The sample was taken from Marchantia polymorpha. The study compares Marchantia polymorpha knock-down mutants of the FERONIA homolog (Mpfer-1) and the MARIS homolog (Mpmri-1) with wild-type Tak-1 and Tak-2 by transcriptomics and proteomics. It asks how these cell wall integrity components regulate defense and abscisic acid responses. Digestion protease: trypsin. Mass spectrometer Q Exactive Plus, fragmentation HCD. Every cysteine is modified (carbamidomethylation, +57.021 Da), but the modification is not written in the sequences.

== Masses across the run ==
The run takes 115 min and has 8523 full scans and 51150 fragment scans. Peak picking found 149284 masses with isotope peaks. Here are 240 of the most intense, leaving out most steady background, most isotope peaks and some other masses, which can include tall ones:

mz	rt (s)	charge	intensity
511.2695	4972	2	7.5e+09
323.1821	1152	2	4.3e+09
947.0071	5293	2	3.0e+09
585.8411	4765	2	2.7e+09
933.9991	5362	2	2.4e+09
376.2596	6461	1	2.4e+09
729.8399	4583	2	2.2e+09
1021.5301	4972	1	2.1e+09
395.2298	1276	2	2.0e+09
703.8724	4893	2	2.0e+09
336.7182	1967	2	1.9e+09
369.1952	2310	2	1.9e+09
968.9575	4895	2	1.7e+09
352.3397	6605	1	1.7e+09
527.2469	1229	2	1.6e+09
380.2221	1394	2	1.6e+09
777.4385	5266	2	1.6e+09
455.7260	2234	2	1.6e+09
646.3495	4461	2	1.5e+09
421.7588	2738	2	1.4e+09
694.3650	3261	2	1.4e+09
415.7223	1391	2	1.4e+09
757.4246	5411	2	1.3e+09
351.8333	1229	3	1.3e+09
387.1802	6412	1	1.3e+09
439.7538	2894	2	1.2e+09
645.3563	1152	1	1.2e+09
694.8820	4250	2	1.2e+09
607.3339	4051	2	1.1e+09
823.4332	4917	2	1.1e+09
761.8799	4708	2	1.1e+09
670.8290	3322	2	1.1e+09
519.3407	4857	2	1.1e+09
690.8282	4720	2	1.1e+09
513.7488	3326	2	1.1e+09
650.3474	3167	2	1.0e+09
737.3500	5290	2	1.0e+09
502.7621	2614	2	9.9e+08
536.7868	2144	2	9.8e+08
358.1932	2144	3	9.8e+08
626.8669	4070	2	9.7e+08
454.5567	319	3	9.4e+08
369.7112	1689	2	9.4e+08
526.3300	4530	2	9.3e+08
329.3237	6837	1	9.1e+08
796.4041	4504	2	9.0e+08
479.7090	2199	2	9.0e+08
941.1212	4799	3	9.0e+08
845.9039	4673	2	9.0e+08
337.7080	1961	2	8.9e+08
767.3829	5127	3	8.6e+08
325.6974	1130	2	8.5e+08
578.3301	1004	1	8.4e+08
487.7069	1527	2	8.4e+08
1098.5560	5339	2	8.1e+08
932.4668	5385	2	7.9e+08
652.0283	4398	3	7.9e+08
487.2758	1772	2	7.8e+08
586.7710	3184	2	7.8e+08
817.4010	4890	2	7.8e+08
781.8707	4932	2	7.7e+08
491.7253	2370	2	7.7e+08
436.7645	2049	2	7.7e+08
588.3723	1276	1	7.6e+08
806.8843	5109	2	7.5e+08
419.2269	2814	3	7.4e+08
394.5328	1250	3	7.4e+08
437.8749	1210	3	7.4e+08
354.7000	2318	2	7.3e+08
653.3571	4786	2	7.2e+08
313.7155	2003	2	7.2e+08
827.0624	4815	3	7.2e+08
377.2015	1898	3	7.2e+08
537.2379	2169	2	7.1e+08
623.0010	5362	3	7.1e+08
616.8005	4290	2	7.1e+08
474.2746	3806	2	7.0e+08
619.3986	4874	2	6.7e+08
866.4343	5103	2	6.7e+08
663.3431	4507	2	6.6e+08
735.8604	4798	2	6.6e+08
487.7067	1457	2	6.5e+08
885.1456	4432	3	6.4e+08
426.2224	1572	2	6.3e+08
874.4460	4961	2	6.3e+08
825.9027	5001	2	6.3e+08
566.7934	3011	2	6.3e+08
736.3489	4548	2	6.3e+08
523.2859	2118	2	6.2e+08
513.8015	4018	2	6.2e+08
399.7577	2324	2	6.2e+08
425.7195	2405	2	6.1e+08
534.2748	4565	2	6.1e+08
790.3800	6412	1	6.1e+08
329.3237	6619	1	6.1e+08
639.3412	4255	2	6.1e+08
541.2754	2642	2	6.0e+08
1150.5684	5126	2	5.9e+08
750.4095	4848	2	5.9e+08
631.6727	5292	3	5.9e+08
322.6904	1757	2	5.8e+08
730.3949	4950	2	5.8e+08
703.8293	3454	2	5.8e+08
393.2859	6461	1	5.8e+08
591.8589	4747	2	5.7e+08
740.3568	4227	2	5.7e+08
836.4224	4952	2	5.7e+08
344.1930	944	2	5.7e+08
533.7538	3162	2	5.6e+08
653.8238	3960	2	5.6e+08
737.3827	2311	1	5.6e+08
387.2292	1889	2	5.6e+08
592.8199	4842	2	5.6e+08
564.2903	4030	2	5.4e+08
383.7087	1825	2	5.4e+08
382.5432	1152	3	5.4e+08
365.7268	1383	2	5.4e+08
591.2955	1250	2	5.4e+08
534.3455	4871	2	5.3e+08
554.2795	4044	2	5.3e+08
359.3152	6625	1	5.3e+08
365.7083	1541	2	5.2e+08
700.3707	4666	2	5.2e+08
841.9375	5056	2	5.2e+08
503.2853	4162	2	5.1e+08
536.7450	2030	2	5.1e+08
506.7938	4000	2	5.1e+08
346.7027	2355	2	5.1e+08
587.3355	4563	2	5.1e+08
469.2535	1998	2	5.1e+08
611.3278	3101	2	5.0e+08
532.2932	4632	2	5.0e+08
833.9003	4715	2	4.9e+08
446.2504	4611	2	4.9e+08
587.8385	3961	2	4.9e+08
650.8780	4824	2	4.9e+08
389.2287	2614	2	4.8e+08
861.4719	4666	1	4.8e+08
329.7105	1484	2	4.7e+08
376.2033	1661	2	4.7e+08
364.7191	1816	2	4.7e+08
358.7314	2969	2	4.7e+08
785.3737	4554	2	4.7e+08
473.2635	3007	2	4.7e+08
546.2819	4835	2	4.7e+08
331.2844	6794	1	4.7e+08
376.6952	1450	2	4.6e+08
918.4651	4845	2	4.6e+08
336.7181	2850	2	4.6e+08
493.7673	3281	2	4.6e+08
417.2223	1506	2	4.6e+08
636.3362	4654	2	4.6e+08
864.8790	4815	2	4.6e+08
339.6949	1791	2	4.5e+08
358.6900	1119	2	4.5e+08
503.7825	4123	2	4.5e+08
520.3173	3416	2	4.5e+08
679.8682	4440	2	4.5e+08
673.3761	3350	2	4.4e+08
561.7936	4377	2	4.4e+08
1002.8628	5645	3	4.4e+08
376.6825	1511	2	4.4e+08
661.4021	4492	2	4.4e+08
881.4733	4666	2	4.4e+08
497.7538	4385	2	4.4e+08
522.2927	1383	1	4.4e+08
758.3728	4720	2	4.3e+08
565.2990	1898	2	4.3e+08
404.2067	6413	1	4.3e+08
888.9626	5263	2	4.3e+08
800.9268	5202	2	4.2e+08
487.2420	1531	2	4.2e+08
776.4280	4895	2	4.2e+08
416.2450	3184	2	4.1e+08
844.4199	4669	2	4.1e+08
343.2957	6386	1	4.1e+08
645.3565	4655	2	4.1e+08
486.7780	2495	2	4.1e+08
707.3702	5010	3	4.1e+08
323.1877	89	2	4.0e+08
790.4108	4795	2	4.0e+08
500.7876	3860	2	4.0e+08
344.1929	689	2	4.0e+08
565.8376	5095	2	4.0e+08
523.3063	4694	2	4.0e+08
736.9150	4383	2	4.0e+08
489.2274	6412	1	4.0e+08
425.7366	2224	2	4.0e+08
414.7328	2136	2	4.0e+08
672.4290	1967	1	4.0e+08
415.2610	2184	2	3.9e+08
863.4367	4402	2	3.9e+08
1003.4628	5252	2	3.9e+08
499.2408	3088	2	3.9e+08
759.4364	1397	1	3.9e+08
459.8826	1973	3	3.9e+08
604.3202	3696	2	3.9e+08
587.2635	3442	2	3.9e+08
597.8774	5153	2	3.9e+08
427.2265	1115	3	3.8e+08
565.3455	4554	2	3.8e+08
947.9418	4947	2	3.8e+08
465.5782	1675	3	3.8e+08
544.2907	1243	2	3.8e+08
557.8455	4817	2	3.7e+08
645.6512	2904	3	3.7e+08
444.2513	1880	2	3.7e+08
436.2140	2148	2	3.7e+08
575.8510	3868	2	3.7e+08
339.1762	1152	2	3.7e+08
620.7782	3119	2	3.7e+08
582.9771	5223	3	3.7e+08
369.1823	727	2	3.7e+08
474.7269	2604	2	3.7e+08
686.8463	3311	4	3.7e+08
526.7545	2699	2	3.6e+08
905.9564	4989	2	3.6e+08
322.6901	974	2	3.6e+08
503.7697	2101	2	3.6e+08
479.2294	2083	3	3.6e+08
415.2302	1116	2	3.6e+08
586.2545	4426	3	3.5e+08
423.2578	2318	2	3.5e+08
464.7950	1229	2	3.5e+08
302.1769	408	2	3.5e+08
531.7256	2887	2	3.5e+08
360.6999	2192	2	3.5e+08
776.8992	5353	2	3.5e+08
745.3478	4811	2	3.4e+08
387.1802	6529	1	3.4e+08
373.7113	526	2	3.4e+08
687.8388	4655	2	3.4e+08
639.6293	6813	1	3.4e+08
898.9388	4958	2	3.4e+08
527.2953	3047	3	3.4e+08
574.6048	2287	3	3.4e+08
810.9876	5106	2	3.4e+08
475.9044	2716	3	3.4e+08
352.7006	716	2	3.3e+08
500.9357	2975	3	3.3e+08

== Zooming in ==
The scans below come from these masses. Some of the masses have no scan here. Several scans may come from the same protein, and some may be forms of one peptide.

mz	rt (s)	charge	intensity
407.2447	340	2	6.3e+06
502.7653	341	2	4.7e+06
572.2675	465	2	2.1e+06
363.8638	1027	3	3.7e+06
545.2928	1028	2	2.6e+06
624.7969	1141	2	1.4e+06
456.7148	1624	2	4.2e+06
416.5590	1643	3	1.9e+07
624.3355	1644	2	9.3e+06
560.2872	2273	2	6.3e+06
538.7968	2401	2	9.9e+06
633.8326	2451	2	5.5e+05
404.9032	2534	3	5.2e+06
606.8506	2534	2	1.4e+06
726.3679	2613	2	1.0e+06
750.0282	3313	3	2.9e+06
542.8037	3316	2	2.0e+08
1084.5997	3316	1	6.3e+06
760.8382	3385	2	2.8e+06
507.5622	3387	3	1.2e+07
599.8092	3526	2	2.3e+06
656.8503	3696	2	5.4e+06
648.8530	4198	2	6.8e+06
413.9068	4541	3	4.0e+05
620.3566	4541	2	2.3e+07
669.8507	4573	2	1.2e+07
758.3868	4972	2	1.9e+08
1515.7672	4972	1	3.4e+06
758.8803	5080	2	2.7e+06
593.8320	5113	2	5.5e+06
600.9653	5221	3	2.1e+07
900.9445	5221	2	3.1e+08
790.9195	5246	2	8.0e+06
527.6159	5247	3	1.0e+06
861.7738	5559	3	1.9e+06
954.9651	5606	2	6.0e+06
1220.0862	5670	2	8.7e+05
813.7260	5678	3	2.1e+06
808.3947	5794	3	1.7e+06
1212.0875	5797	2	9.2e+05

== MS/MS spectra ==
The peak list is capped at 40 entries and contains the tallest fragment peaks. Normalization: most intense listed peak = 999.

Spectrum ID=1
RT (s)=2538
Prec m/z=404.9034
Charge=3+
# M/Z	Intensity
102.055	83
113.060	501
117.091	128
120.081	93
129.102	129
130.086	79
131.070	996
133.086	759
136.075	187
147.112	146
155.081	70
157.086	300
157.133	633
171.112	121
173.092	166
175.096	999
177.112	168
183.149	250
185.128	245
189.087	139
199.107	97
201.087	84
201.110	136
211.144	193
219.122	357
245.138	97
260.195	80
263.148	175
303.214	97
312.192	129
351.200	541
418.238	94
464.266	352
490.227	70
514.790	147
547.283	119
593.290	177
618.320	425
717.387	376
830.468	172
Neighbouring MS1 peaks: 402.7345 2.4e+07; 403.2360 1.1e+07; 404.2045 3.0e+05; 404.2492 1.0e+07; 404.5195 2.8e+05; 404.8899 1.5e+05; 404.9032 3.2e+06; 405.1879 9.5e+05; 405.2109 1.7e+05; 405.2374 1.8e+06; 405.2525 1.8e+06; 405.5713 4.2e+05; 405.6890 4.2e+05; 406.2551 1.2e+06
Top hit: ALTPLVAEDRK 99%
Fragment matches:
102.055: E immonium
129.102: y1-H2O
130.086: y1-NH3
147.112: y1
157.133: a2
185.128: b2
201.110: y3-NH3²⁺
303.214: y2
312.192: int(LTP)
418.238: y3
464.266: y8²⁺
514.790: y9²⁺
547.283: y4
618.320: y5
717.387: y6
830.468: y7

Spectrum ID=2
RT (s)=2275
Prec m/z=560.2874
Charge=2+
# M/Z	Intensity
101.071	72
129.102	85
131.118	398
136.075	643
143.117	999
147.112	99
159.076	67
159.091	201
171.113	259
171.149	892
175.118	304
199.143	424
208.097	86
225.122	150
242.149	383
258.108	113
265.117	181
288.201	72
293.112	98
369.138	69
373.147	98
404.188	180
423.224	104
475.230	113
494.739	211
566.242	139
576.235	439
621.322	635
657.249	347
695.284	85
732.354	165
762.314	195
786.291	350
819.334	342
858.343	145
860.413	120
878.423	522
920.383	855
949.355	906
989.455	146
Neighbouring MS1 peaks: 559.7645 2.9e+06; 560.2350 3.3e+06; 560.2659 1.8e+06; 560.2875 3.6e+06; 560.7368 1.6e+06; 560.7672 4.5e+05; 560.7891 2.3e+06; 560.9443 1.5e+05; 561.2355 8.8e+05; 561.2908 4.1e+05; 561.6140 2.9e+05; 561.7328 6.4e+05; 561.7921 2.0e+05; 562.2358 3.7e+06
Top hit: LQEQPTFEK 99%
Fragment matches:
101.071: Q immonium
129.102: y1-H2O
147.112: y1
225.122: b2-NH3
242.149: b2
423.224: y3
494.739: y8-H2O²⁺
621.322: y5
732.354: y6-NH3
860.413: y7-H2O
878.423: y7
989.455: y8-NH3
Probable second peptide in the scan: VVTGWGDNDR, charge 2, m/z 559.76; its peaks: y1 175.118, b2 199.143, y3 404.188, y5 576.235, y6 762.314, y7 819.334, y8 920.383

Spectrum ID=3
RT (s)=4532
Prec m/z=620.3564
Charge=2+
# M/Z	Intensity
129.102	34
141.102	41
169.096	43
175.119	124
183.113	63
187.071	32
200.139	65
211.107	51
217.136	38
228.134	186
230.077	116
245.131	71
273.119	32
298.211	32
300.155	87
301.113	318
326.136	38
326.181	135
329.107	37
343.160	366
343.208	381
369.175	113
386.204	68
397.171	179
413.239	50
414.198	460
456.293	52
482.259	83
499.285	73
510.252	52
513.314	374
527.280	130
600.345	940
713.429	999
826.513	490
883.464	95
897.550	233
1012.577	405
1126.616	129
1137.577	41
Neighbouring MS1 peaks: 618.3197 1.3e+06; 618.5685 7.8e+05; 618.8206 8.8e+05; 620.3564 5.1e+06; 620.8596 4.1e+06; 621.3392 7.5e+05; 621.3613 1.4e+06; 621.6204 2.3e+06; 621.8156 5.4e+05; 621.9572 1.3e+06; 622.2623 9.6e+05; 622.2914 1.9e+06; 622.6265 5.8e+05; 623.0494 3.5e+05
Top hit: INDALLSGIPAR 99%
Fragment matches:
141.102: int(PA-CO)
169.096: int(PA)
175.119: y1
187.071: int(DA)
200.139: a2
211.107: b2-NH3
228.134: b2
230.077: int(ND)
298.211: int(ALL)
300.155: int(DAL)
301.113: int(NDA)
326.136: b3-NH3
326.181: y3-NH3
343.160: b3
343.208: y3
386.204: a4
397.171: b4-NH3
413.239: int(DALL)
414.198: b4
456.293: y4
499.285: a5
510.252: b5-NH3
513.314: y5
527.280: b5
600.345: y6
713.429: y7
826.513: y8
897.550: y9
1012.577: y10
1126.616: y11

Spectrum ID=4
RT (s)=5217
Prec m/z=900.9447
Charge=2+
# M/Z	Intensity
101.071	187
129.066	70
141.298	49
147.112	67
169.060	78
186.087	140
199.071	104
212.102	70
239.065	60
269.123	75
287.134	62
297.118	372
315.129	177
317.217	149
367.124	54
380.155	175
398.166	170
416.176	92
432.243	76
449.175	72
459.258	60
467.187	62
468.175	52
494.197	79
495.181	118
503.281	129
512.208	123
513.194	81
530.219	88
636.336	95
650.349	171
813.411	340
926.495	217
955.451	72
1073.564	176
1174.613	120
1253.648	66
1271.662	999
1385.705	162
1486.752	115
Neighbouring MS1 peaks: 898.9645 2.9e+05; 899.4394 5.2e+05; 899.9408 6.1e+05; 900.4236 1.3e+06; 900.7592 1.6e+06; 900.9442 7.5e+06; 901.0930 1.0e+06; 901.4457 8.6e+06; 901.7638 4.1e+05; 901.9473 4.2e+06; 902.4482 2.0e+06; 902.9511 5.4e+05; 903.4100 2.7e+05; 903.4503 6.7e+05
Top hit: EGQTNPTFIYFADGLK 99%
Fragment matches:
101.071: Q immonium
147.112: y1
169.060: b2-H2O
186.087: int(GQ)
212.102: int(NP)
287.134: a3
297.118: b3-H2O
315.129: b3
317.217: y3
398.166: b4-H2O
416.176: b4
432.243: y4
459.258: int(PTFI)
503.281: y5
512.208: b5-H2O
513.194: b5-NH3
530.219: b5
636.336: y11²⁺
650.349: y6
813.411: y7
926.495: y8
1073.564: y9
1174.613: y10
1253.648: y11-H2O
1271.662: y11
1385.705: y12
1486.752: y13

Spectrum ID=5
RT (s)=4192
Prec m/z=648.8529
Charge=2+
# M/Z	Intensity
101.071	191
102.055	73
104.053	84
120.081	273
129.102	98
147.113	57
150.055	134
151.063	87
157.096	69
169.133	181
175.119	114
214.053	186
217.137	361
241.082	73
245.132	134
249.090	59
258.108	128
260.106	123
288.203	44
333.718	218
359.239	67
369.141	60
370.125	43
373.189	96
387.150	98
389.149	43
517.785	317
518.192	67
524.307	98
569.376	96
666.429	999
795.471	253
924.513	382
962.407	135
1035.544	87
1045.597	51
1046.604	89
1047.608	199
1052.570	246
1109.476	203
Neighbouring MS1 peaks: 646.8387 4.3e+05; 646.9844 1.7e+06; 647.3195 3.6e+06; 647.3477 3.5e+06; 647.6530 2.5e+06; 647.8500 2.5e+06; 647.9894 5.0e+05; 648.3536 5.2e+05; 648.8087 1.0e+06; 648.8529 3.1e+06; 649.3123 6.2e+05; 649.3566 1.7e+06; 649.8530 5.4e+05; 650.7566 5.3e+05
Top hit: IMQEEPPLALR 99%
Fragment matches:
101.071: Q immonium
102.055: E immonium
104.053: M immonium
175.119: y1
217.137: a2
245.132: b2
258.108: int(QE)
260.106: int(MQ)
288.203: y2
333.718: y6²⁺
359.239: y3
369.141: int(QEE-H2O)
373.189: b3
387.150: int(QEE)
389.149: int(MQE)
517.785: y9-H2O²⁺
518.192: int(MQEE)
569.376: y5
666.429: y6
795.471: y7
924.513: y8
1035.544: y9-NH3
1052.570: y9

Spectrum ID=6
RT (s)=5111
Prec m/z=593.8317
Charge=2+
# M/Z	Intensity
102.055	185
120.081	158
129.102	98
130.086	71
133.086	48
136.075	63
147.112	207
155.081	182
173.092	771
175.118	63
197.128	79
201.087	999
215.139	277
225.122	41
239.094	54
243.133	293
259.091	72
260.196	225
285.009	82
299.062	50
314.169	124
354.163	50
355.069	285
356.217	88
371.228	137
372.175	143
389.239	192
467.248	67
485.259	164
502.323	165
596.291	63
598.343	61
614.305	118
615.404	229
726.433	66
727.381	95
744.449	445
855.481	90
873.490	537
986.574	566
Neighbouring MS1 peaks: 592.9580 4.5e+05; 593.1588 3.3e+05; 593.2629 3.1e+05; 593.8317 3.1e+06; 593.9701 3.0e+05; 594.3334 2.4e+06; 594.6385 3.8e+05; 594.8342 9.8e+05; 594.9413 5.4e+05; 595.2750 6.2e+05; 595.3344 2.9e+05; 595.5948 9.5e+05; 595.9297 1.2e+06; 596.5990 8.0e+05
Top hit: AELEELLEIK 99%
Fragment matches:
102.055: E immonium
129.102: y1-H2O
130.086: y1-NH3
147.112: y1
173.092: a2
201.087: b2
215.139: int(EL-CO)
225.122: int(EL-H2O)
243.133: int(EL)
259.091: int(EE)
260.196: y2
314.169: b3
354.163: int(ELE-H2O)
356.217: int(ELL)
371.228: y3-H2O
372.175: int(ELE)
389.239: y3
485.259: int(LEEL)
502.323: y4
615.404: y5
726.433: y6-H2O
744.449: y6
855.481: y7-H2O
873.490: y7
986.574: y8

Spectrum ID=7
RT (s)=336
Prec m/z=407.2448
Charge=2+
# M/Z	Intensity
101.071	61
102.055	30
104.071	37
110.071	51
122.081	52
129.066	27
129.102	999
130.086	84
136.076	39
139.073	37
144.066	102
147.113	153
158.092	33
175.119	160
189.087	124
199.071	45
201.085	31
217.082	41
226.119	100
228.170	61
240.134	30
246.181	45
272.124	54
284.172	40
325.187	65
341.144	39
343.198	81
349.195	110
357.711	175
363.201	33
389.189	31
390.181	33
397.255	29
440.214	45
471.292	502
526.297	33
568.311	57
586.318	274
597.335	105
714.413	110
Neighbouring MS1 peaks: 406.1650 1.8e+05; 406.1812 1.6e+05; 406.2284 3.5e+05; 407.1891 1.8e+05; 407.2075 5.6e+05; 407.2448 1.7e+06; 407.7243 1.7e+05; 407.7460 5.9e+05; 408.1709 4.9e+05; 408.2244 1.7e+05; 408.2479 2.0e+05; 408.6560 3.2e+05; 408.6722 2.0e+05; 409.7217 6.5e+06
Top hit: VKDPQVK 99%
Fragment matches:
101.071: Q immonium
129.102: y1-H2O
130.086: y1-NH3
147.113: y1
226.119: int(PQ)
228.170: b2
246.181: y2
325.187: b3-H2O
341.144: int(DPQ)
343.198: b3
349.195: y6-NH3²⁺
357.711: y6²⁺
440.214: int(DPQV)
471.292: y4
568.311: b5
586.318: y5
714.413: y6

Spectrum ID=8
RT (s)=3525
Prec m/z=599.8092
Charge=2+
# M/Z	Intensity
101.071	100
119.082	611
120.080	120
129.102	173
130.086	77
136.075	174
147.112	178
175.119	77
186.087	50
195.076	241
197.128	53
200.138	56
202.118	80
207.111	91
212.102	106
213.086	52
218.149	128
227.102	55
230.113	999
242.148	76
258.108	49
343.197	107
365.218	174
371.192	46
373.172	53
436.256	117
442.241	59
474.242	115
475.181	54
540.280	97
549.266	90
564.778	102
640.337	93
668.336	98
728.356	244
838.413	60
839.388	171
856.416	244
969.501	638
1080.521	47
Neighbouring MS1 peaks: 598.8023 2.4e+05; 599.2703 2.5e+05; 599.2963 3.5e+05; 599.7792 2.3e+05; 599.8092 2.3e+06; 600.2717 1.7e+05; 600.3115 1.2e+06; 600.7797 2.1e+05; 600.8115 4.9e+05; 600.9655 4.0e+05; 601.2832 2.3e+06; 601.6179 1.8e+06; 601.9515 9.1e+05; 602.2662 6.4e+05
Top hit: TQLQEYAFAK 99%
Fragment matches:
101.071: Q immonium
120.080: F immonium
129.102: y1-H2O
130.086: y1-NH3
136.075: Y immonium
147.112: y1
200.138: y2-H2O
202.118: a2
212.102: b2-H2O
213.086: b2-NH3
218.149: y2
230.113: b2
242.148: int(QL)
258.108: int(QE)
343.197: b3
365.218: y3
371.192: int(LQE)
436.256: y4
540.280: y9-H2O²⁺
728.356: y6
838.413: y7-H2O
839.388: y7-NH3
856.416: y7
969.501: y8

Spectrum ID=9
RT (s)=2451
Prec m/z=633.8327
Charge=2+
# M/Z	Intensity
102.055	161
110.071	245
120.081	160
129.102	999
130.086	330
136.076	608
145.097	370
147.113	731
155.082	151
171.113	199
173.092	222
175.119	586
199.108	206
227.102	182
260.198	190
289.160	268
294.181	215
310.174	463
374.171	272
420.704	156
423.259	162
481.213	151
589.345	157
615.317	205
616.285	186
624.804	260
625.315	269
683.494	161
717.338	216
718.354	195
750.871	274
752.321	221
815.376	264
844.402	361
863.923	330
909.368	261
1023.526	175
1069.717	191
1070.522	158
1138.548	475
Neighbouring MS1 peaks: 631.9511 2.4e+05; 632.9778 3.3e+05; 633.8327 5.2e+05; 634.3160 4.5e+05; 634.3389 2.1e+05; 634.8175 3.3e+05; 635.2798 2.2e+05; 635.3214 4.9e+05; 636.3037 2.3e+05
Top hit: KDEATAVELYK 95%
Fragment matches:
102.055: E immonium
129.102: y1-H2O
130.086: y1-NH3
136.076: Y immonium
147.113: y1
227.102: b2-NH3
310.174: y2
423.259: y3
616.285: b6
625.315: p-NH3²⁺
844.402: b8
1023.526: y9
1138.548: y10

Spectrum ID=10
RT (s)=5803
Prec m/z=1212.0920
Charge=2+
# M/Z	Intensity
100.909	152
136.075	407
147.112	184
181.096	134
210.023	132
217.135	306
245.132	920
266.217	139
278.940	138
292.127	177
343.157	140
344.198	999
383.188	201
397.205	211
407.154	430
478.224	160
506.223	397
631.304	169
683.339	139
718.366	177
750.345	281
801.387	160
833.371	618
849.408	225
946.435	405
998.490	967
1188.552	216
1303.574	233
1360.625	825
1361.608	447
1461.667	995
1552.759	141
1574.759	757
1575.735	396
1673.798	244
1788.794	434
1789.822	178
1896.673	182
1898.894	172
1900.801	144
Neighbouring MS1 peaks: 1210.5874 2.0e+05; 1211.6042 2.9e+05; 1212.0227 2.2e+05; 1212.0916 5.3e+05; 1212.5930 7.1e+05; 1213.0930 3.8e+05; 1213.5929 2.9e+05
Top hit: MLVYQDVITGDELLSDSFSYK 99%
Fragment matches:
136.075: Y immonium
147.112: y1
217.135: a2
245.132: b2
292.127: int(YQ)
343.157: int(QDV)
344.198: b3
397.205: y3
407.154: int(YQD)
506.223: int(VYQD)
631.304: y5
750.345: b6
833.371: y7
849.408: b7
946.435: y8
1188.552: y10
1303.574: y11
1360.625: y12
1461.667: y13
1574.759: y14
1673.798: y15
1898.894: y17-H2O

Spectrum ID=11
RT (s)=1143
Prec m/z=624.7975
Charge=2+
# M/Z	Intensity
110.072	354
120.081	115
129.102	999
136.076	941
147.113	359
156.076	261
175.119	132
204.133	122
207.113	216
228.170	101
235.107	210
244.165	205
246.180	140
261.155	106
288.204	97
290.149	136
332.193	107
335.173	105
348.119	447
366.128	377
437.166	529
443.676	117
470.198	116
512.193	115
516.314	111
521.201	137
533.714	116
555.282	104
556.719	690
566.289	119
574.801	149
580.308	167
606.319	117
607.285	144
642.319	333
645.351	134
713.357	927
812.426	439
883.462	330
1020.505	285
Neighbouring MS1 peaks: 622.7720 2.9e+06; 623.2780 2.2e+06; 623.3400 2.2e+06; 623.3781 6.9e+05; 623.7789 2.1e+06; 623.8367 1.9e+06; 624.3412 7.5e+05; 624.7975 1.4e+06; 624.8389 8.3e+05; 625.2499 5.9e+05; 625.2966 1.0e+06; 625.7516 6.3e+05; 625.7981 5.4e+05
Top hit: DSYAVASSSHPK 99%
Fragment matches:
110.072: H immonium
129.102: y1-H2O
136.076: Y immonium
147.113: y1
207.113: int(YA-CO)
235.107: int(YA)
244.165: y2
348.119: b3-H2O
366.128: b3
437.166: b4
555.282: y5
642.319: y6
713.357: y7
812.426: y8
883.462: y9

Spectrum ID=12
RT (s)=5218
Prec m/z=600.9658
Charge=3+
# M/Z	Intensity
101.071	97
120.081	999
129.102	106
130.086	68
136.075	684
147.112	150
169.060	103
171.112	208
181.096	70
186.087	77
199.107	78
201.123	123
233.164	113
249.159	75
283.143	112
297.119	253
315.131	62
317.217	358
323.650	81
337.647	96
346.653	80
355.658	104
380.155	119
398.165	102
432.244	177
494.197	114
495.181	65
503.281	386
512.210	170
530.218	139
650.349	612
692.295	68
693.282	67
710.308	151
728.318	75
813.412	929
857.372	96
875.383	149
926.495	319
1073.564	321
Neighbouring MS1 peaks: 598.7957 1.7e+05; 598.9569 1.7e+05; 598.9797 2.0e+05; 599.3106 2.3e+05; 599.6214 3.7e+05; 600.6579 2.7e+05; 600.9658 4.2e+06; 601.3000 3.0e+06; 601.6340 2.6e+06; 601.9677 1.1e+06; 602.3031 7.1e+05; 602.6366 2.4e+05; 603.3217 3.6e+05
The same neutral mass as scan 4, at another charge and at about the same time. Recurring here: that scan's y1, y3, y4, y5, y6, y7, y8 and y9.
Top hit: EGQTNPTFIYFADGLK 99%
Fragment matches:
101.071: Q immonium
120.081: F immonium
129.102: y1-H2O
130.086: y1-NH3
136.075: Y immonium
147.112: y1
169.060: b2-H2O
171.112: int(GL)
181.096: int(PT-H2O)
186.087: int(GQ)
199.107: int(PT)
297.119: b3-H2O
315.131: b3
317.217: y3
398.165: b4-H2O
432.244: y4
503.281: y5
512.210: b5-H2O
530.218: b5
650.349: y6
710.308: b7-H2O
728.318: b7
813.412: y7
857.372: b8-H2O
875.383: b8
926.495: y8
1073.564: y9

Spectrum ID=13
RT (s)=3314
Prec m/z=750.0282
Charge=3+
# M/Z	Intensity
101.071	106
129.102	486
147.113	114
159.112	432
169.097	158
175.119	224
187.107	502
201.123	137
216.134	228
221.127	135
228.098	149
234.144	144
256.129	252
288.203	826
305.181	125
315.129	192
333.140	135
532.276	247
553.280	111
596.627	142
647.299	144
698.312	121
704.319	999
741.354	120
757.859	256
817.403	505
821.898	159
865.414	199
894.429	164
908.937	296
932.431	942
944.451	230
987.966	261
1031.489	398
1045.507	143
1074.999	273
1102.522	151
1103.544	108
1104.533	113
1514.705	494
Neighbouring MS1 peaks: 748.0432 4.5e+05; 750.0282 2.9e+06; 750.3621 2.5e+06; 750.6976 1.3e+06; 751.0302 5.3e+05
Top hit: VSSSASSKPSNNGLDIGDEDLR 99%
Fragment matches:
159.112: a2
169.097: b2-H2O
175.119: y1
187.107: b2
216.134: int(SK)
256.129: b3-H2O
288.203: y2
333.140: int(SSSA)
532.276: y4
647.299: y5
704.319: y6
757.859: y14²⁺
817.403: y7
821.898: y15²⁺
865.414: y16²⁺
908.937: y17²⁺
932.431: y8
944.451: y18²⁺
987.966: y19²⁺
1031.489: y20²⁺
1045.507: y9
1074.999: y21²⁺
1102.522: y10
1514.705: y14

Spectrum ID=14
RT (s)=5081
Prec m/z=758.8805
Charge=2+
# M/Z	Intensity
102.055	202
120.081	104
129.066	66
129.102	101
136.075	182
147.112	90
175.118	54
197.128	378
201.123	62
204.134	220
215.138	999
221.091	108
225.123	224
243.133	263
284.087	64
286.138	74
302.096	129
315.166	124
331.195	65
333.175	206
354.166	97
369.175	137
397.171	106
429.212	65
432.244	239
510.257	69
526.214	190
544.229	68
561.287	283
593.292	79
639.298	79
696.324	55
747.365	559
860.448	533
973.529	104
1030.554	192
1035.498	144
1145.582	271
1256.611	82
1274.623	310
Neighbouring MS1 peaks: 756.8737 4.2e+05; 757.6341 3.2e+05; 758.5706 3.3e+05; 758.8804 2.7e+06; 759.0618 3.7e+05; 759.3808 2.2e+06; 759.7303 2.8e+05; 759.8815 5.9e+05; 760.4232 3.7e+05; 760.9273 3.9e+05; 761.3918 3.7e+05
Top hit: EIEN(deam)GILWEVEGK 99%
Fragment matches:
102.055: a1
129.102: y1-H2O
147.112: y1
204.134: y2
215.138: a2
225.123: b2-H2O
243.133: b2
284.087: int(EN(deam)G-H2O)
286.138: int(N(deam)GI)
302.096: int(EN(deam)G)
315.166: y3-H2O
333.175: y3
354.166: b3-H2O
429.212: int(LWE)
432.244: y4
526.214: b5-H2O
561.287: y5
639.298: b6-H2O
747.365: y6
860.448: y7
973.529: y8
1030.554: y9
1145.582: y10
1256.611: y11-H2O
1274.623: y11

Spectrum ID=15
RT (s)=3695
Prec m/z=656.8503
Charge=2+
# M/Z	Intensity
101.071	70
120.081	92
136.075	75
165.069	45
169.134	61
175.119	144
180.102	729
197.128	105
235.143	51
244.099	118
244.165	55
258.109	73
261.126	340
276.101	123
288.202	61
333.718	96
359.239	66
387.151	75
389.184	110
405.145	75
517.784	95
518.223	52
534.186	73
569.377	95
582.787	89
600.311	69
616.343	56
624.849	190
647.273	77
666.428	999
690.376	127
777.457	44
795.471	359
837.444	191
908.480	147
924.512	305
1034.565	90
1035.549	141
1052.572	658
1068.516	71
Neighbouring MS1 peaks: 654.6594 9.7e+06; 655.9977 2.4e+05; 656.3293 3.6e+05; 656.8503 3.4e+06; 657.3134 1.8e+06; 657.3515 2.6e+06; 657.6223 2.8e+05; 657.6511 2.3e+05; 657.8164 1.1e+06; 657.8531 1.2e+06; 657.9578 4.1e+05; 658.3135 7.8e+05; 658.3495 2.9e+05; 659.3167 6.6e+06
Against scan 5, the neutral mass is about 15.99 Da heavier. Recurring here: scan 5's y2, y3, y5, y6, y6²⁺, y7, y8 and y9. Shifted by that mass: that scan's b2 to 261.126, b3 to 389.184.
Top hit: IM(ox)QEEPPLALR 99%
Fragment matches:
101.071: Q immonium
175.119: y1
197.128: b2-CH4SO
258.109: int(QE)
261.126: b2
276.101: int(M(ox)Q)
288.202: y2
333.718: y6²⁺
359.239: y3
387.151: int(QEE)
389.184: b3
405.145: int(M(ox)QE)
517.784: y9-H2O²⁺
518.223: b4
534.186: int(M(ox)QEE)
569.377: y5
600.311: y10²⁺
624.849: p-CH4SO²⁺
647.273: b5
666.428: y6
777.457: y7-H2O
795.471: y7
924.512: y8
1034.565: y9-H2O
1035.549: y9-NH3
1052.572: y9
Probable second peptide in the scan: GSTCAFSESVLR, charge 2, m/z 657.31; its peaks: y6 690.376, y7 837.444, y8 908.480, y9 1068.516

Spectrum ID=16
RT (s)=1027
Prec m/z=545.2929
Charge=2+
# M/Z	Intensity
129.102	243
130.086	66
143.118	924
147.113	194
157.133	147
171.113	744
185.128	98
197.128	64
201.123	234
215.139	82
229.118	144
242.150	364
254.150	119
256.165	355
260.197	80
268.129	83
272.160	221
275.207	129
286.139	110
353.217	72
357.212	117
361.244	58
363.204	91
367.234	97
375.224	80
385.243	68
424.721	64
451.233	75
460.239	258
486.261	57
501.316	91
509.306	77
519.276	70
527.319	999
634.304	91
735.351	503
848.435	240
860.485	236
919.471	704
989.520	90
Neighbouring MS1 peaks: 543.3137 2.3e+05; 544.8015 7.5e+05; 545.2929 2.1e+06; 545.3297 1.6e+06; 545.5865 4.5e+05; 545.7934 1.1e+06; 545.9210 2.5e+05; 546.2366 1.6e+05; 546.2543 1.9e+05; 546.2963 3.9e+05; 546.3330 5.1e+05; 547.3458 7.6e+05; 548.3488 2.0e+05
Top hit: AVALTDDEKK 99%
Fragment matches:
129.102: y1-H2O
130.086: y1-NH3
143.118: a2
147.113: y1
157.133: int(AL-CO)
171.113: b2
185.128: int(AL)
197.128: int(LT-H2O)
215.139: int(LT)
242.150: b3
275.207: y2
385.243: int(VALT)
424.721: y7²⁺
451.233: y8-H2O²⁺
460.239: y8²⁺
519.276: y4
634.304: y5
735.351: y6
848.435: y7
919.471: y8

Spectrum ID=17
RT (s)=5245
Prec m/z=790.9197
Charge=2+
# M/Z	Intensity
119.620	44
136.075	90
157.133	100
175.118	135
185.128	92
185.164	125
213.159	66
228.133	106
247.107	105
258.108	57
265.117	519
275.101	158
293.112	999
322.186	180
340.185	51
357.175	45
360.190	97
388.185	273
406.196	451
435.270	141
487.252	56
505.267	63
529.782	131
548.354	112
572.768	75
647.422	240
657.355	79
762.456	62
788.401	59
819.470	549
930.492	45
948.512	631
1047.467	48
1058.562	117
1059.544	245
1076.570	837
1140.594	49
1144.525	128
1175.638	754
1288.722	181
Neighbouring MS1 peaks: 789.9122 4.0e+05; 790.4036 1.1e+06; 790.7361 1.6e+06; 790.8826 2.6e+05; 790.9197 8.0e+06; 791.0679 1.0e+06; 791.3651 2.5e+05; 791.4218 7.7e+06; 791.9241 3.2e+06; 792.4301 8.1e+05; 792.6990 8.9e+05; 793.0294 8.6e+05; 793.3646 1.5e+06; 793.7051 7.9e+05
Top hit: EYIVQEGDVLLFR 99%
Fragment matches:
136.075: Y immonium
175.118: y1
185.164: int(IV-CO)
213.159: int(IV)
228.133: int(VQ)
258.108: int(QE)
265.117: a2
275.101: b2-H2O
293.112: b2
322.186: y2
357.175: int(VQE)
388.185: b3-H2O
406.196: b3
435.270: y3
487.252: b4-H2O
505.267: b4
529.782: y9-H2O²⁺
548.354: y4
647.422: y5
762.456: y6
819.470: y7
948.512: y8
1058.562: y9-H2O
1059.544: y9-NH3
1076.570: y9
1175.638: y10
1288.722: y11

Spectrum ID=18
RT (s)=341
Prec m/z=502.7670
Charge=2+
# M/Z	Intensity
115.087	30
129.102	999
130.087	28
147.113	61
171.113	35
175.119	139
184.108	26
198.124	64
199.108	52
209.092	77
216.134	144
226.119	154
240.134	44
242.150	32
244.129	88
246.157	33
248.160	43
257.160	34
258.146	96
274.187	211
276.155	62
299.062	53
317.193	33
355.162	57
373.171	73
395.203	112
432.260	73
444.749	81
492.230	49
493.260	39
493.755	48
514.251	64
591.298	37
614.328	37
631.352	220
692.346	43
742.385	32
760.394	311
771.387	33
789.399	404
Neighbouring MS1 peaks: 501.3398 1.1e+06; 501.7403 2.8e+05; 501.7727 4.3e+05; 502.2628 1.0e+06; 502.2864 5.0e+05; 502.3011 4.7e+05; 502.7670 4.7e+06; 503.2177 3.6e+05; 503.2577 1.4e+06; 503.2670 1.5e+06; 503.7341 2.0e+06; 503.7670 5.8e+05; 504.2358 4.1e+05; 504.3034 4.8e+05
Top hit: SKPTVTDEK 99%
Fragment matches:
129.102: y1-H2O
130.087: y1-NH3
147.113: y1
198.124: b2-H2O
199.108: b2-NH3
216.134: b2
258.146: y2-H2O
276.155: y2
373.171: y3-H2O
395.203: y7²⁺
492.230: y4
514.251: int(PTVTD)
591.298: y5
692.346: y6
771.387: y7-H2O
789.399: y7

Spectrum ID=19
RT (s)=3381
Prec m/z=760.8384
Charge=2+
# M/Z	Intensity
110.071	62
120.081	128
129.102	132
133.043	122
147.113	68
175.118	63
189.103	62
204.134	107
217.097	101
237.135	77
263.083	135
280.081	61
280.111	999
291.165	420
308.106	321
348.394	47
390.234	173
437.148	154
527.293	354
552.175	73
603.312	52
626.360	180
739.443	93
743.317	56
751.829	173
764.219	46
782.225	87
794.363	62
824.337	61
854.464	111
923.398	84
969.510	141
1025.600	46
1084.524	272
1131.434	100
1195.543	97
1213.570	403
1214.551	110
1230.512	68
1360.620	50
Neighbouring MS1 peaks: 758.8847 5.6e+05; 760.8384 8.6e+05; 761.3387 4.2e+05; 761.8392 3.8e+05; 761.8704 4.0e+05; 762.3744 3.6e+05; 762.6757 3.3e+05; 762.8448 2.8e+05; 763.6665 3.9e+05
Top hit: CFEDDDIVHVSGK 99%
Fragment matches:
110.071: H immonium
120.081: F immonium
129.102: y1-H2O
133.043: a1
147.113: y1
204.134: y2
237.135: int(VH)
280.111: a2
291.165: y3
308.106: b2
390.234: y4
437.148: b3
527.293: y5
552.175: b4
626.360: y6
739.443: y7
751.829: p-H2O²⁺
764.219: b6-H2O
782.225: b6
854.464: y8
1084.524: y10
1131.434: b9
1213.570: y11
1230.512: b10

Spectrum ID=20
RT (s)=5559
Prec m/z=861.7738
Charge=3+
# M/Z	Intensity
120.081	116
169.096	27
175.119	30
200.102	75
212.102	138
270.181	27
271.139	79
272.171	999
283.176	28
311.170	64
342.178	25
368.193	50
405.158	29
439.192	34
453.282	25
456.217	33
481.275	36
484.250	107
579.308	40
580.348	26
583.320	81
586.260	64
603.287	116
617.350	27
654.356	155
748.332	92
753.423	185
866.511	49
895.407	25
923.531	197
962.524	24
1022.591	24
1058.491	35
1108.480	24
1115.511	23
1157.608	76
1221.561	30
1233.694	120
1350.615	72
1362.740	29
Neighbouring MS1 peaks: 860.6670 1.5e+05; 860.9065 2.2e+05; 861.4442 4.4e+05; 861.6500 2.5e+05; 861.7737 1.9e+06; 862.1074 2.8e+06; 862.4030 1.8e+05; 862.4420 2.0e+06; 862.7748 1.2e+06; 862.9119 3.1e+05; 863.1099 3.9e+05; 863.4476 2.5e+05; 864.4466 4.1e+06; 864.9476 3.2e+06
Top hit: AQAANFPFCTIEPNVGIVAVPDPR 99%
Fragment matches:
120.081: F immonium
175.119: y1
200.102: b2
212.102: int(PN)
270.181: int(VGI)
271.139: b3
272.171: y2
311.170: int(PNV)
342.178: b4
368.193: int(PNVG)
405.158: int(PFC)
439.192: b5-NH3
456.217: b5
481.275: int(PNVGI)
484.250: y4
580.348: int(PNVGIV)
583.320: y5
586.260: b6-NH3
603.287: b6
617.350: y12²⁺
654.356: y6
748.332: int(PFCTIE)
753.423: y7
866.511: y8
923.531: y9
1022.591: y10
1108.480: b10
1221.561: b11
1233.694: y12
1350.615: b12
1362.740: y13

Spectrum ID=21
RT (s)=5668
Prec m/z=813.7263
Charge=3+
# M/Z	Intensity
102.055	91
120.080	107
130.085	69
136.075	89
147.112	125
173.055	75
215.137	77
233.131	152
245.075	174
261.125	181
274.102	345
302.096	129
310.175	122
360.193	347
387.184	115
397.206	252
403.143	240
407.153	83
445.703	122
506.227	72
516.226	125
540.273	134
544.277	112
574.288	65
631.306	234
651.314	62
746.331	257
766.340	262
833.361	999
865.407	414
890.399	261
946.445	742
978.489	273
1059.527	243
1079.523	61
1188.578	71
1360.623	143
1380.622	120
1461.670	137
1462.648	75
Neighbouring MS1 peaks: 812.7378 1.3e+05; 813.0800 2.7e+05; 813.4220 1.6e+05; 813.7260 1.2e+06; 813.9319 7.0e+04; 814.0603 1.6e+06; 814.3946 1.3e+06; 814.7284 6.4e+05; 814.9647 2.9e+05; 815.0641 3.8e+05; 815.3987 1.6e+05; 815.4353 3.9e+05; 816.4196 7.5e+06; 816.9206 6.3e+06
Against scan 10, this peptide measures about 15.99 Da heavier. The peaks in common include scan 10's y1, y3, y5, y7, y8, y12 and y13. Moved by the same mass: that scan's b2 to 261.125, b3 to 360.193, b6 to 766.340, b7 to 865.407.
Top hit: M(ox)LVYQDVITGDELLSDSFSYK 99%
Fragment matches:
102.055: E immonium
120.080: F immonium
130.085: y1-NH3
136.075: Y immonium
147.112: y1
173.055: int(GD)
215.137: int(IT)
233.131: a2
245.075: int(DE)
261.125: b2
274.102: int(TGD)
302.096: int(GDE)
310.175: y2
360.193: b3
387.184: int(ITGD)
397.206: y3
403.143: int(TGDE)
407.153: int(YQD)
544.277: y4
631.306: y5
651.314: b5
746.331: y6
766.340: b6
833.361: y7
865.407: b7
946.445: y8
978.489: b8
1059.527: y9
1188.578: y10
1360.623: y12
1380.622: b12
1461.670: y13

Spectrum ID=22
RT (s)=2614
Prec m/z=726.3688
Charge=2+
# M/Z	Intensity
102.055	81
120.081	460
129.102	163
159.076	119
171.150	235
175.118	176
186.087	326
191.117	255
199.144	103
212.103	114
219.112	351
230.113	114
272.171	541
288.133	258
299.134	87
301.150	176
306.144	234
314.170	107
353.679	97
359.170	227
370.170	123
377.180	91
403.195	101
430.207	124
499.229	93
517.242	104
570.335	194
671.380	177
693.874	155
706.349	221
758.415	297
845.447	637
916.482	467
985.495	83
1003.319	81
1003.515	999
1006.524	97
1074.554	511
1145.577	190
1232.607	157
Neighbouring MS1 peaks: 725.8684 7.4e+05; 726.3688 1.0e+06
Top hit: FASAASASSTGAAVPR at M+1 99%
Fragment matches:
120.081: F immonium
159.076: int(AS)
175.118: y1
191.117: a2
212.103: int(ASA-H2O)
219.112: b2
230.113: int(ASA)
272.171: y2
288.133: b3-H2O
301.150: int(ASAA)
306.144: b3
359.170: b4-H2O
377.180: b4
430.207: b5-H2O
517.242: b6-H2O
570.335: y6
671.380: y7
758.415: y8
845.447: y9
916.482: y10
985.495: y11-H2O
1003.515: y11
1074.554: y12
1145.577: y13
1232.607: y14

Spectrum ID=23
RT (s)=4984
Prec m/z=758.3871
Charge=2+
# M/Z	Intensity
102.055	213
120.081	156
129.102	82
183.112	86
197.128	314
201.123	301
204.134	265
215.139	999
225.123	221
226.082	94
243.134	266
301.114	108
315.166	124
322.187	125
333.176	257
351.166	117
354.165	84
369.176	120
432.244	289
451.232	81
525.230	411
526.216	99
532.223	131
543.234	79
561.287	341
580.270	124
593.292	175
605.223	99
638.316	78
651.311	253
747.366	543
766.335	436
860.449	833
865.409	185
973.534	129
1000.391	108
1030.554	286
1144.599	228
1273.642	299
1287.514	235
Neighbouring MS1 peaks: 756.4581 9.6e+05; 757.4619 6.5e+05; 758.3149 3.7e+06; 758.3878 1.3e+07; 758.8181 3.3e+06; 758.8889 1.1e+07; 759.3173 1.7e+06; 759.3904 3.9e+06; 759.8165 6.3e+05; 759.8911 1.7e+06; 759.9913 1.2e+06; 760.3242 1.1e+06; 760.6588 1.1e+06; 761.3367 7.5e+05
Relative to scan 14, this peptide measures about 0.99 Da lighter. The peaks in common include scan 14's y2, y3, y4, y5, y6, y7, y8 and y9. Shifted by that mass: scan 14's y10 to 1144.599, y11 to 1273.642.
Top hit: EIENGILWEVEGK 99%
Fragment matches:
102.055: a1
129.102: y1-H2O
204.134: y2
215.139: a2
225.123: b2-H2O
243.134: b2
301.114: int(ENG)
315.166: y3-H2O
333.176: y3
354.165: b3-H2O
432.244: y4
525.230: b5-H2O
526.216: b5-NH3
543.234: b5
561.287: y5
638.316: b6-H2O
747.366: y6
860.449: y7
973.534: y8
1030.554: y9
1144.599: y10
1273.642: y11

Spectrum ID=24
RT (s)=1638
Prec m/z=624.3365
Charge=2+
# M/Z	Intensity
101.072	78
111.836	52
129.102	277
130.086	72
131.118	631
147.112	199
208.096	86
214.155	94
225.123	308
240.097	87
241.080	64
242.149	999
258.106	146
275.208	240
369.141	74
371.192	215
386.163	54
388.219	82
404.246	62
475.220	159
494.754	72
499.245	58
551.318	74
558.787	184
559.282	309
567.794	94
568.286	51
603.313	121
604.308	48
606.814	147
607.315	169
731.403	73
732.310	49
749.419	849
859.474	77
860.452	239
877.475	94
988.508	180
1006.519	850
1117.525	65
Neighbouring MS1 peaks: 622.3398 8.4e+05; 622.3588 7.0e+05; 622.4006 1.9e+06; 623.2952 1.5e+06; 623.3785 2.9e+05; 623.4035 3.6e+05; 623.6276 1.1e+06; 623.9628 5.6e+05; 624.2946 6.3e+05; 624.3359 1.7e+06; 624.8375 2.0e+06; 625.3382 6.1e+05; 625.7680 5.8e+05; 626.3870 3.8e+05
Against scan 2, the neutral mass is about 128.10 Da heavier. Recurring here: scan 2's b2 and y1. Shifted by that mass: that scan's y3 to 551.318 (y4 here), y5 to 749.419 (y6 here), y7 to 1006.519 (y8 here).
Top hit: LQEQPTFEKK 99%
Fragment matches:
101.072: Q immonium
129.102: y1-H2O
130.086: y1-NH3
147.112: y1
214.155: a2
225.123: b2-NH3
240.097: int(QE-H2O)
242.149: b2
258.106: int(QE)
275.208: y2
371.192: b3
386.163: int(QEQ)
404.246: y3
475.220: int(PTFE)
494.754: y8-H2O²⁺
499.245: b4
551.318: y4
558.787: y9-H2O²⁺
559.282: y9-NH3²⁺
567.794: y9²⁺
603.313: int(PTFEK)
731.403: y6-H2O
749.419: y6
860.452: y7-NH3
877.475: y7
988.508: y8-H2O
1006.519: y8

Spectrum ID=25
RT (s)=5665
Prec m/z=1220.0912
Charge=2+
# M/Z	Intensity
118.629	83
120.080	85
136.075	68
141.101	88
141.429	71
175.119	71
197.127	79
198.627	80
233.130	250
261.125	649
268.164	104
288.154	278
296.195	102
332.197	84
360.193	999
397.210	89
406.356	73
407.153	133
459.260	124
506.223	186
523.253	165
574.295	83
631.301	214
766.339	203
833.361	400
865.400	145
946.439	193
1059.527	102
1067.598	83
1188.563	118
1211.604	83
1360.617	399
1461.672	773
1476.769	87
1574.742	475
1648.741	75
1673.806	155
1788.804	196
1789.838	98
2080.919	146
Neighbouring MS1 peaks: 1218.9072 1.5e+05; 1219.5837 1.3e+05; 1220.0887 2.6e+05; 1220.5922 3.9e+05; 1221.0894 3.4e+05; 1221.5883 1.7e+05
The same neutral mass as scan 21, at another charge and at about the same time. The peaks in common include that scan's y3, y5, y7, y8, y9, y10, y12 and y13.
Top hit: M(ox)LVYQDVITGDELLSDSFSYK 99%
Fragment matches:
120.080: F immonium
136.075: Y immonium
197.127: b2-CH4SO
233.130: a2
261.125: b2
296.195: b3-CH4SO
332.197: a3
360.193: b3
397.210: y3
407.153: int(YQD)
459.260: b4-CH4SO
506.223: int(VYQD)
523.253: b4
631.301: y5
766.339: b6
833.361: y7
865.400: b7
946.439: y8
1059.527: y9
1188.563: y10
1360.617: y12
1461.672: y13
1574.742: y14
1673.806: y15

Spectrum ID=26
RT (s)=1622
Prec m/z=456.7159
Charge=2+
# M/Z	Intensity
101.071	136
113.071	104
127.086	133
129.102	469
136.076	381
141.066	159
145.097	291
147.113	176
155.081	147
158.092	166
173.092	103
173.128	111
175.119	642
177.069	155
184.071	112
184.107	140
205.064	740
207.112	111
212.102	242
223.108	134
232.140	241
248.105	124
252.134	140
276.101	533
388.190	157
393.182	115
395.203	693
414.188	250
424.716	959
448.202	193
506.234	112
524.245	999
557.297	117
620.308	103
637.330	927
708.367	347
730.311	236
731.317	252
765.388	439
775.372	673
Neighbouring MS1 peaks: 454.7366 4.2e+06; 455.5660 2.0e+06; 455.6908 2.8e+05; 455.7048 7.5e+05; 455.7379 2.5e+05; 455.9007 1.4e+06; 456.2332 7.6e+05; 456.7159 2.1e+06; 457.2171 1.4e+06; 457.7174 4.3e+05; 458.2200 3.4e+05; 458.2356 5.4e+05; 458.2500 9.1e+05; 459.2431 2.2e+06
Top hit: unknown

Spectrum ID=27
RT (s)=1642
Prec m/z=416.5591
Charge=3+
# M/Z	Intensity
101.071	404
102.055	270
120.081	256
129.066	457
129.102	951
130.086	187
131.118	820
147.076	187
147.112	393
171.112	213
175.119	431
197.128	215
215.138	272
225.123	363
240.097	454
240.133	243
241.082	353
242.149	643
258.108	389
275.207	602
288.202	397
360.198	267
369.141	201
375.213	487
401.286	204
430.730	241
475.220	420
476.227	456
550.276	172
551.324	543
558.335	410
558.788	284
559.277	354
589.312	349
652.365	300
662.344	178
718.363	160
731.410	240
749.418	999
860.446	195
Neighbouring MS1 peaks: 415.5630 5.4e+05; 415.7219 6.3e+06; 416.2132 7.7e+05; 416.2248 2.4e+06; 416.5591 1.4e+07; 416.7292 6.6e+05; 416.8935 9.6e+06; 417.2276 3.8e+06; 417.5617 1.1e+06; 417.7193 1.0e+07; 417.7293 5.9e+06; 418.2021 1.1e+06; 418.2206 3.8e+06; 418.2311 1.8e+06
The same neutral mass as scan 24, in a different charge state and at about the same time. Shared peaks include that scan's b2, y1, y2, y4 and y6.
Top hit: LQEQPTFEKK 99%
Fragment matches:
101.071: Q immonium
102.055: E immonium
120.081: F immonium
129.102: y1-H2O
130.086: y1-NH3
147.112: y1
225.123: b2-NH3
240.097: int(QE-H2O)
242.149: b2
258.108: int(QE)
275.207: y2
375.213: y6²⁺
430.730: y7-NH3²⁺
475.220: int(PTFE)
551.324: y4
558.788: y9-H2O²⁺
559.277: y9-NH3²⁺
652.365: y5
731.410: y6-H2O
749.418: y6
860.446: y7-NH3

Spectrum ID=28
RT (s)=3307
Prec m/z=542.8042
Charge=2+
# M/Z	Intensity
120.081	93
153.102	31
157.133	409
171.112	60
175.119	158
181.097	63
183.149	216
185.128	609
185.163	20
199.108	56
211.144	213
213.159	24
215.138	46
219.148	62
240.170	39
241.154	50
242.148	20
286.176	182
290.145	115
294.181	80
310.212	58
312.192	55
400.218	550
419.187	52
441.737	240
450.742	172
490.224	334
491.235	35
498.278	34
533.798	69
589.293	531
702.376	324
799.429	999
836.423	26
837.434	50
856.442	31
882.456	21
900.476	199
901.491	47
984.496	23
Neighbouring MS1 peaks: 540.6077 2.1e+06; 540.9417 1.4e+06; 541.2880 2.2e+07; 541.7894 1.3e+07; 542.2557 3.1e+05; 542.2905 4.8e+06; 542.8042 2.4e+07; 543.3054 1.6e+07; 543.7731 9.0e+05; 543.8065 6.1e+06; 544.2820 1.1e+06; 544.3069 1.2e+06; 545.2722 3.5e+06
Relative to scan 1, this peptide measures about 128.09 Da lighter. The peaks in common include scan 1's b2. Shifted by that mass: that scan's y2 to 175.119 (y1 here), y3 to 290.145 (y2 here), y4 to 419.187 (y3 here), y5 to 490.224 (y4 here), y6 to 589.293 (y5 here).
Top hit: ALTPLVAEDR 99%
Fragment matches:
157.133: a2
171.112: int(VA)
175.119: y1
181.097: int(TP-H2O)
183.149: int(PL-CO)
185.128: b2
185.163: int(LV-CO)
199.108: int(TP)
211.144: int(PL)
213.159: int(LV)
215.138: int(LT)
286.176: b3
290.145: y2
294.181: int(LTP-H2O)
310.212: int(PLV)
312.192: int(LTP)
400.218: y7²⁺
419.187: y3
441.737: y8-H2O²⁺
450.742: y8²⁺
490.224: y4
498.278: y9-H2O²⁺
533.798: p-H2O²⁺
589.293: y5
702.376: y6
799.429: y7
900.476: y8

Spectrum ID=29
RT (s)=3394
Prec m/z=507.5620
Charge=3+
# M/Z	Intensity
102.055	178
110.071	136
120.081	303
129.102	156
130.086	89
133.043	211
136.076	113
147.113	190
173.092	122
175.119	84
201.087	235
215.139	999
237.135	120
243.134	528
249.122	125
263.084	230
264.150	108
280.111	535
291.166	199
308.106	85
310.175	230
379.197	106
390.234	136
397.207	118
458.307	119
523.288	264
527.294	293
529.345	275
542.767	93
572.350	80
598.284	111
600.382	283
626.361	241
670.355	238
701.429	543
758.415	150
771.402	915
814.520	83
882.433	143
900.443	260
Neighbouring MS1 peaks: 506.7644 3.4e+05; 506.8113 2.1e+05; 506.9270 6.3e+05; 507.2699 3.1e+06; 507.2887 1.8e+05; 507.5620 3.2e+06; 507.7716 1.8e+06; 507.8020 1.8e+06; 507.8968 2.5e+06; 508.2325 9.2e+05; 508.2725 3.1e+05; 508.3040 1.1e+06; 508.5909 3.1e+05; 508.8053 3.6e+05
The same neutral mass as scan 19, in a different charge state and at about the same time. The peaks in common include scan 19's b2, y1, y3, y4, y5 and y6.
Top hit: CFEDDDIVHVSGK 99%
Fragment matches:
102.055: E immonium
110.071: H immonium
120.081: F immonium
129.102: y1-H2O
130.086: y1-NH3
133.043: a1
147.113: y1
264.150: y5²⁺
280.111: a2
291.166: y3
308.106: b2
390.234: y4
527.294: y5
542.767: y10²⁺
598.284: y11-H2O²⁺
626.361: y6
Probable second peptide in the scan: LETFGGVYK, charge 2, m/z 507.27; its peaks: b2 243.134, y2 310.175, y5 523.288, y6 670.355, y7 771.402, y8 900.443

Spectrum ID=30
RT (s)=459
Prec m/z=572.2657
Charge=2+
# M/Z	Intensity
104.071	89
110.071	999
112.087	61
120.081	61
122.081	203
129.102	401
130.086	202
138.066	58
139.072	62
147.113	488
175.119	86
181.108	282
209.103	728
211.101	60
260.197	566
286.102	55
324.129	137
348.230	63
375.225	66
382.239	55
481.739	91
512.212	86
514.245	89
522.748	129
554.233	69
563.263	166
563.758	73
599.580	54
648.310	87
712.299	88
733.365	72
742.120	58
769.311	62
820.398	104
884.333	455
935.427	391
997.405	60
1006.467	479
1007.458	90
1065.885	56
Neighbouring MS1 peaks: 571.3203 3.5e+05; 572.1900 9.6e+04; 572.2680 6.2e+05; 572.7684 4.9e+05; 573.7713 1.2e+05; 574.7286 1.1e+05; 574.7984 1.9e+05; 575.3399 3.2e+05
Top hit: HADSTQEDLK 99%
Fragment matches:
110.071: H immonium
129.102: y1-H2O
130.086: y1-NH3
147.113: y1
181.108: a2
209.103: b2
260.197: y2
324.129: b3
375.225: y3
512.212: b5
563.263: p-H2O²⁺
563.758: p-NH3²⁺
733.365: y6
769.311: b7
820.398: y7
884.333: b8
935.427: y8
997.405: b9
1006.467: y9

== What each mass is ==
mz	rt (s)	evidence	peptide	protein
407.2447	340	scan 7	VKDPQVK	Obg-like ATPase 1 (A0AAF6BJP4)
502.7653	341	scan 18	SKPTVTDEK	Uncharacterized protein (A0A176VYA8)
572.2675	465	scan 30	HADSTQEDLK	Uncharacterized protein (A0A176VYA8)
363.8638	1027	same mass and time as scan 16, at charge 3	AVALTDDEKK	Obg-like ATPase 1 (A0AAF6BJP4)
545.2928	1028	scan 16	AVALTDDEKK	Obg-like ATPase 1 (A0AAF6BJP4)
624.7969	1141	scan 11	DSYAVASSSHPK	FGFR1 oncogene partner (FOP) N-terminal dimerisation domain-containing protein (A0AAF6B4X5)
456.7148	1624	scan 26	unassigned	-
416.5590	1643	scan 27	LQEQPTFEKK	TCTP domain-containing protein (A0A2R6XB87)
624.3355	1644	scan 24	LQEQPTFEKK	TCTP domain-containing protein (A0A2R6XB87)
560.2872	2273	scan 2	LQEQPTFEK	TCTP domain-containing protein (A0A2R6XB87)
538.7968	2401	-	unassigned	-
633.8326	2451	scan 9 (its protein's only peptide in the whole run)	KDEATAVELYK	DOD-type homing endonuclease domain-containing protein (A0AAF6BHC0) (rests on one peptide)
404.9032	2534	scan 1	ALTPLVAEDRK	TCTP domain-containing protein (A0A2R6XB87)
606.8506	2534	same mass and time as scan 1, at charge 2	ALTPLVAEDRK	TCTP domain-containing protein (A0A2R6XB87)
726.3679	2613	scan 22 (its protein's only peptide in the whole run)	FASAASASSTGAAVPR at M+1	WRKY domain-containing protein (A0AAF6BWT1) (rests on one peptide)
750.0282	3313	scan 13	VSSSASSKPSNNGLDIGDEDLR	FGFR1 oncogene partner (FOP) N-terminal dimerisation domain-containing protein (A0AAF6B4X5)
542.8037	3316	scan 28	ALTPLVAEDR	TCTP domain-containing protein (A0A2R6XB87)
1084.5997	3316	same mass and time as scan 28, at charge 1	ALTPLVAEDR	TCTP domain-containing protein (A0A2R6XB87)
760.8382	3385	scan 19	CFEDDDIVHVSGK	Obg-like ATPase 1 (A0AAF6BJP4)
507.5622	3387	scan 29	CFEDDDIVHVSGK	Obg-like ATPase 1 (A0AAF6BJP4)
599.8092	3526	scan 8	TQLQEYAFAK	Uncharacterized protein (A0A176VYA8)
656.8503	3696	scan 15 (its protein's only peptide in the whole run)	IM(ox)QEEPPLALR	Uncharacterized protein (A0AAF6APK5) (rests on one peptide)
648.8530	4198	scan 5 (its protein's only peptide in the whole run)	IMQEEPPLALR	Uncharacterized protein (A0AAF6APK5) (rests on one peptide)
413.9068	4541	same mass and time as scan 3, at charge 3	INDALLSGIPAR	Obg-like ATPase 1 (A0AAF6BJP4)
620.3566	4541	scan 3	INDALLSGIPAR	Obg-like ATPase 1 (A0AAF6BJP4)
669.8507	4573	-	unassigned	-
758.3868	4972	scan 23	EIENGILWEVEGK	TCTP domain-containing protein (A0A2R6XB87)
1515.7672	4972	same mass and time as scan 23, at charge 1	EIENGILWEVEGK	TCTP domain-containing protein (A0A2R6XB87)
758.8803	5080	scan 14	EIEN(deam)GILWEVEGK	TCTP domain-containing protein (A0A2R6XB87)
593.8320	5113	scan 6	AELEELLEIK	FGFR1 oncogene partner (FOP) N-terminal dimerisation domain-containing protein (A0AAF6B4X5)
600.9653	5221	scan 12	EGQTNPTFIYFADGLK	TCTP domain-containing protein (A0A2R6XB87)
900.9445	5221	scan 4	EGQTNPTFIYFADGLK	TCTP domain-containing protein (A0A2R6XB87)
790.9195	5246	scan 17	EYIVQEGDVLLFR	Obg-like ATPase 1 (A0AAF6BJP4)
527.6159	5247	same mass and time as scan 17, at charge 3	EYIVQEGDVLLFR	Obg-like ATPase 1 (A0AAF6BJP4)
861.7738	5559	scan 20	AQAANFPFCTIEPNVGIVAVPDPR	Obg-like ATPase 1 (A0AAF6BJP4)
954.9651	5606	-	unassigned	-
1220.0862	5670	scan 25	M(ox)LVYQDVITGDELLSDSFSYK	TCTP domain-containing protein (A0A2R6XB87)
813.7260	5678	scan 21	M(ox)LVYQDVITGDELLSDSFSYK	TCTP domain-containing protein (A0A2R6XB87)
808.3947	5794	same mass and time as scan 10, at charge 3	MLVYQDVITGDELLSDSFSYK	TCTP domain-containing protein (A0A2R6XB87)
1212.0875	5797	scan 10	MLVYQDVITGDELLSDSFSYK	TCTP domain-containing protein (A0A2R6XB87)

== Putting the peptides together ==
- Scans 1, 2, 4, 10, 12, 14, 21, 23, 24, 25, 27 and 28: 7 peptides of TCTP domain-containing protein (MARPO_0025s0074, A0A2R6XB87). These scans cover residues 1-34, 76-85, 97-107 and 149-164 of its 168 residues.
- Scans 3, 7, 16, 17, 19, 20 and 29: 6 peptides of Obg-like ATPase 1 (Mp_5g18300, A0AAF6BJP4). These scans cover residues 88-111, 167-179, 213-219, 232-253 and 415-427 of its 430 residues.
- Scans 6, 11 and 13: 3 peptides of FGFR1 oncogene partner (FOP) N-terminal dimerisation domain-containing protein (Mp_4g00640, A0AAF6B4X5). These scans cover residues 110-119, 152-163 and 167-188 of its 507 residues.
- Scans 8, 18 and 30: 3 peptides of Uncharacterized protein (AXG93_4620s1560, A0A176VYA8). These scans cover residues 87-96, 139-148 and 212-220 of its 334 residues.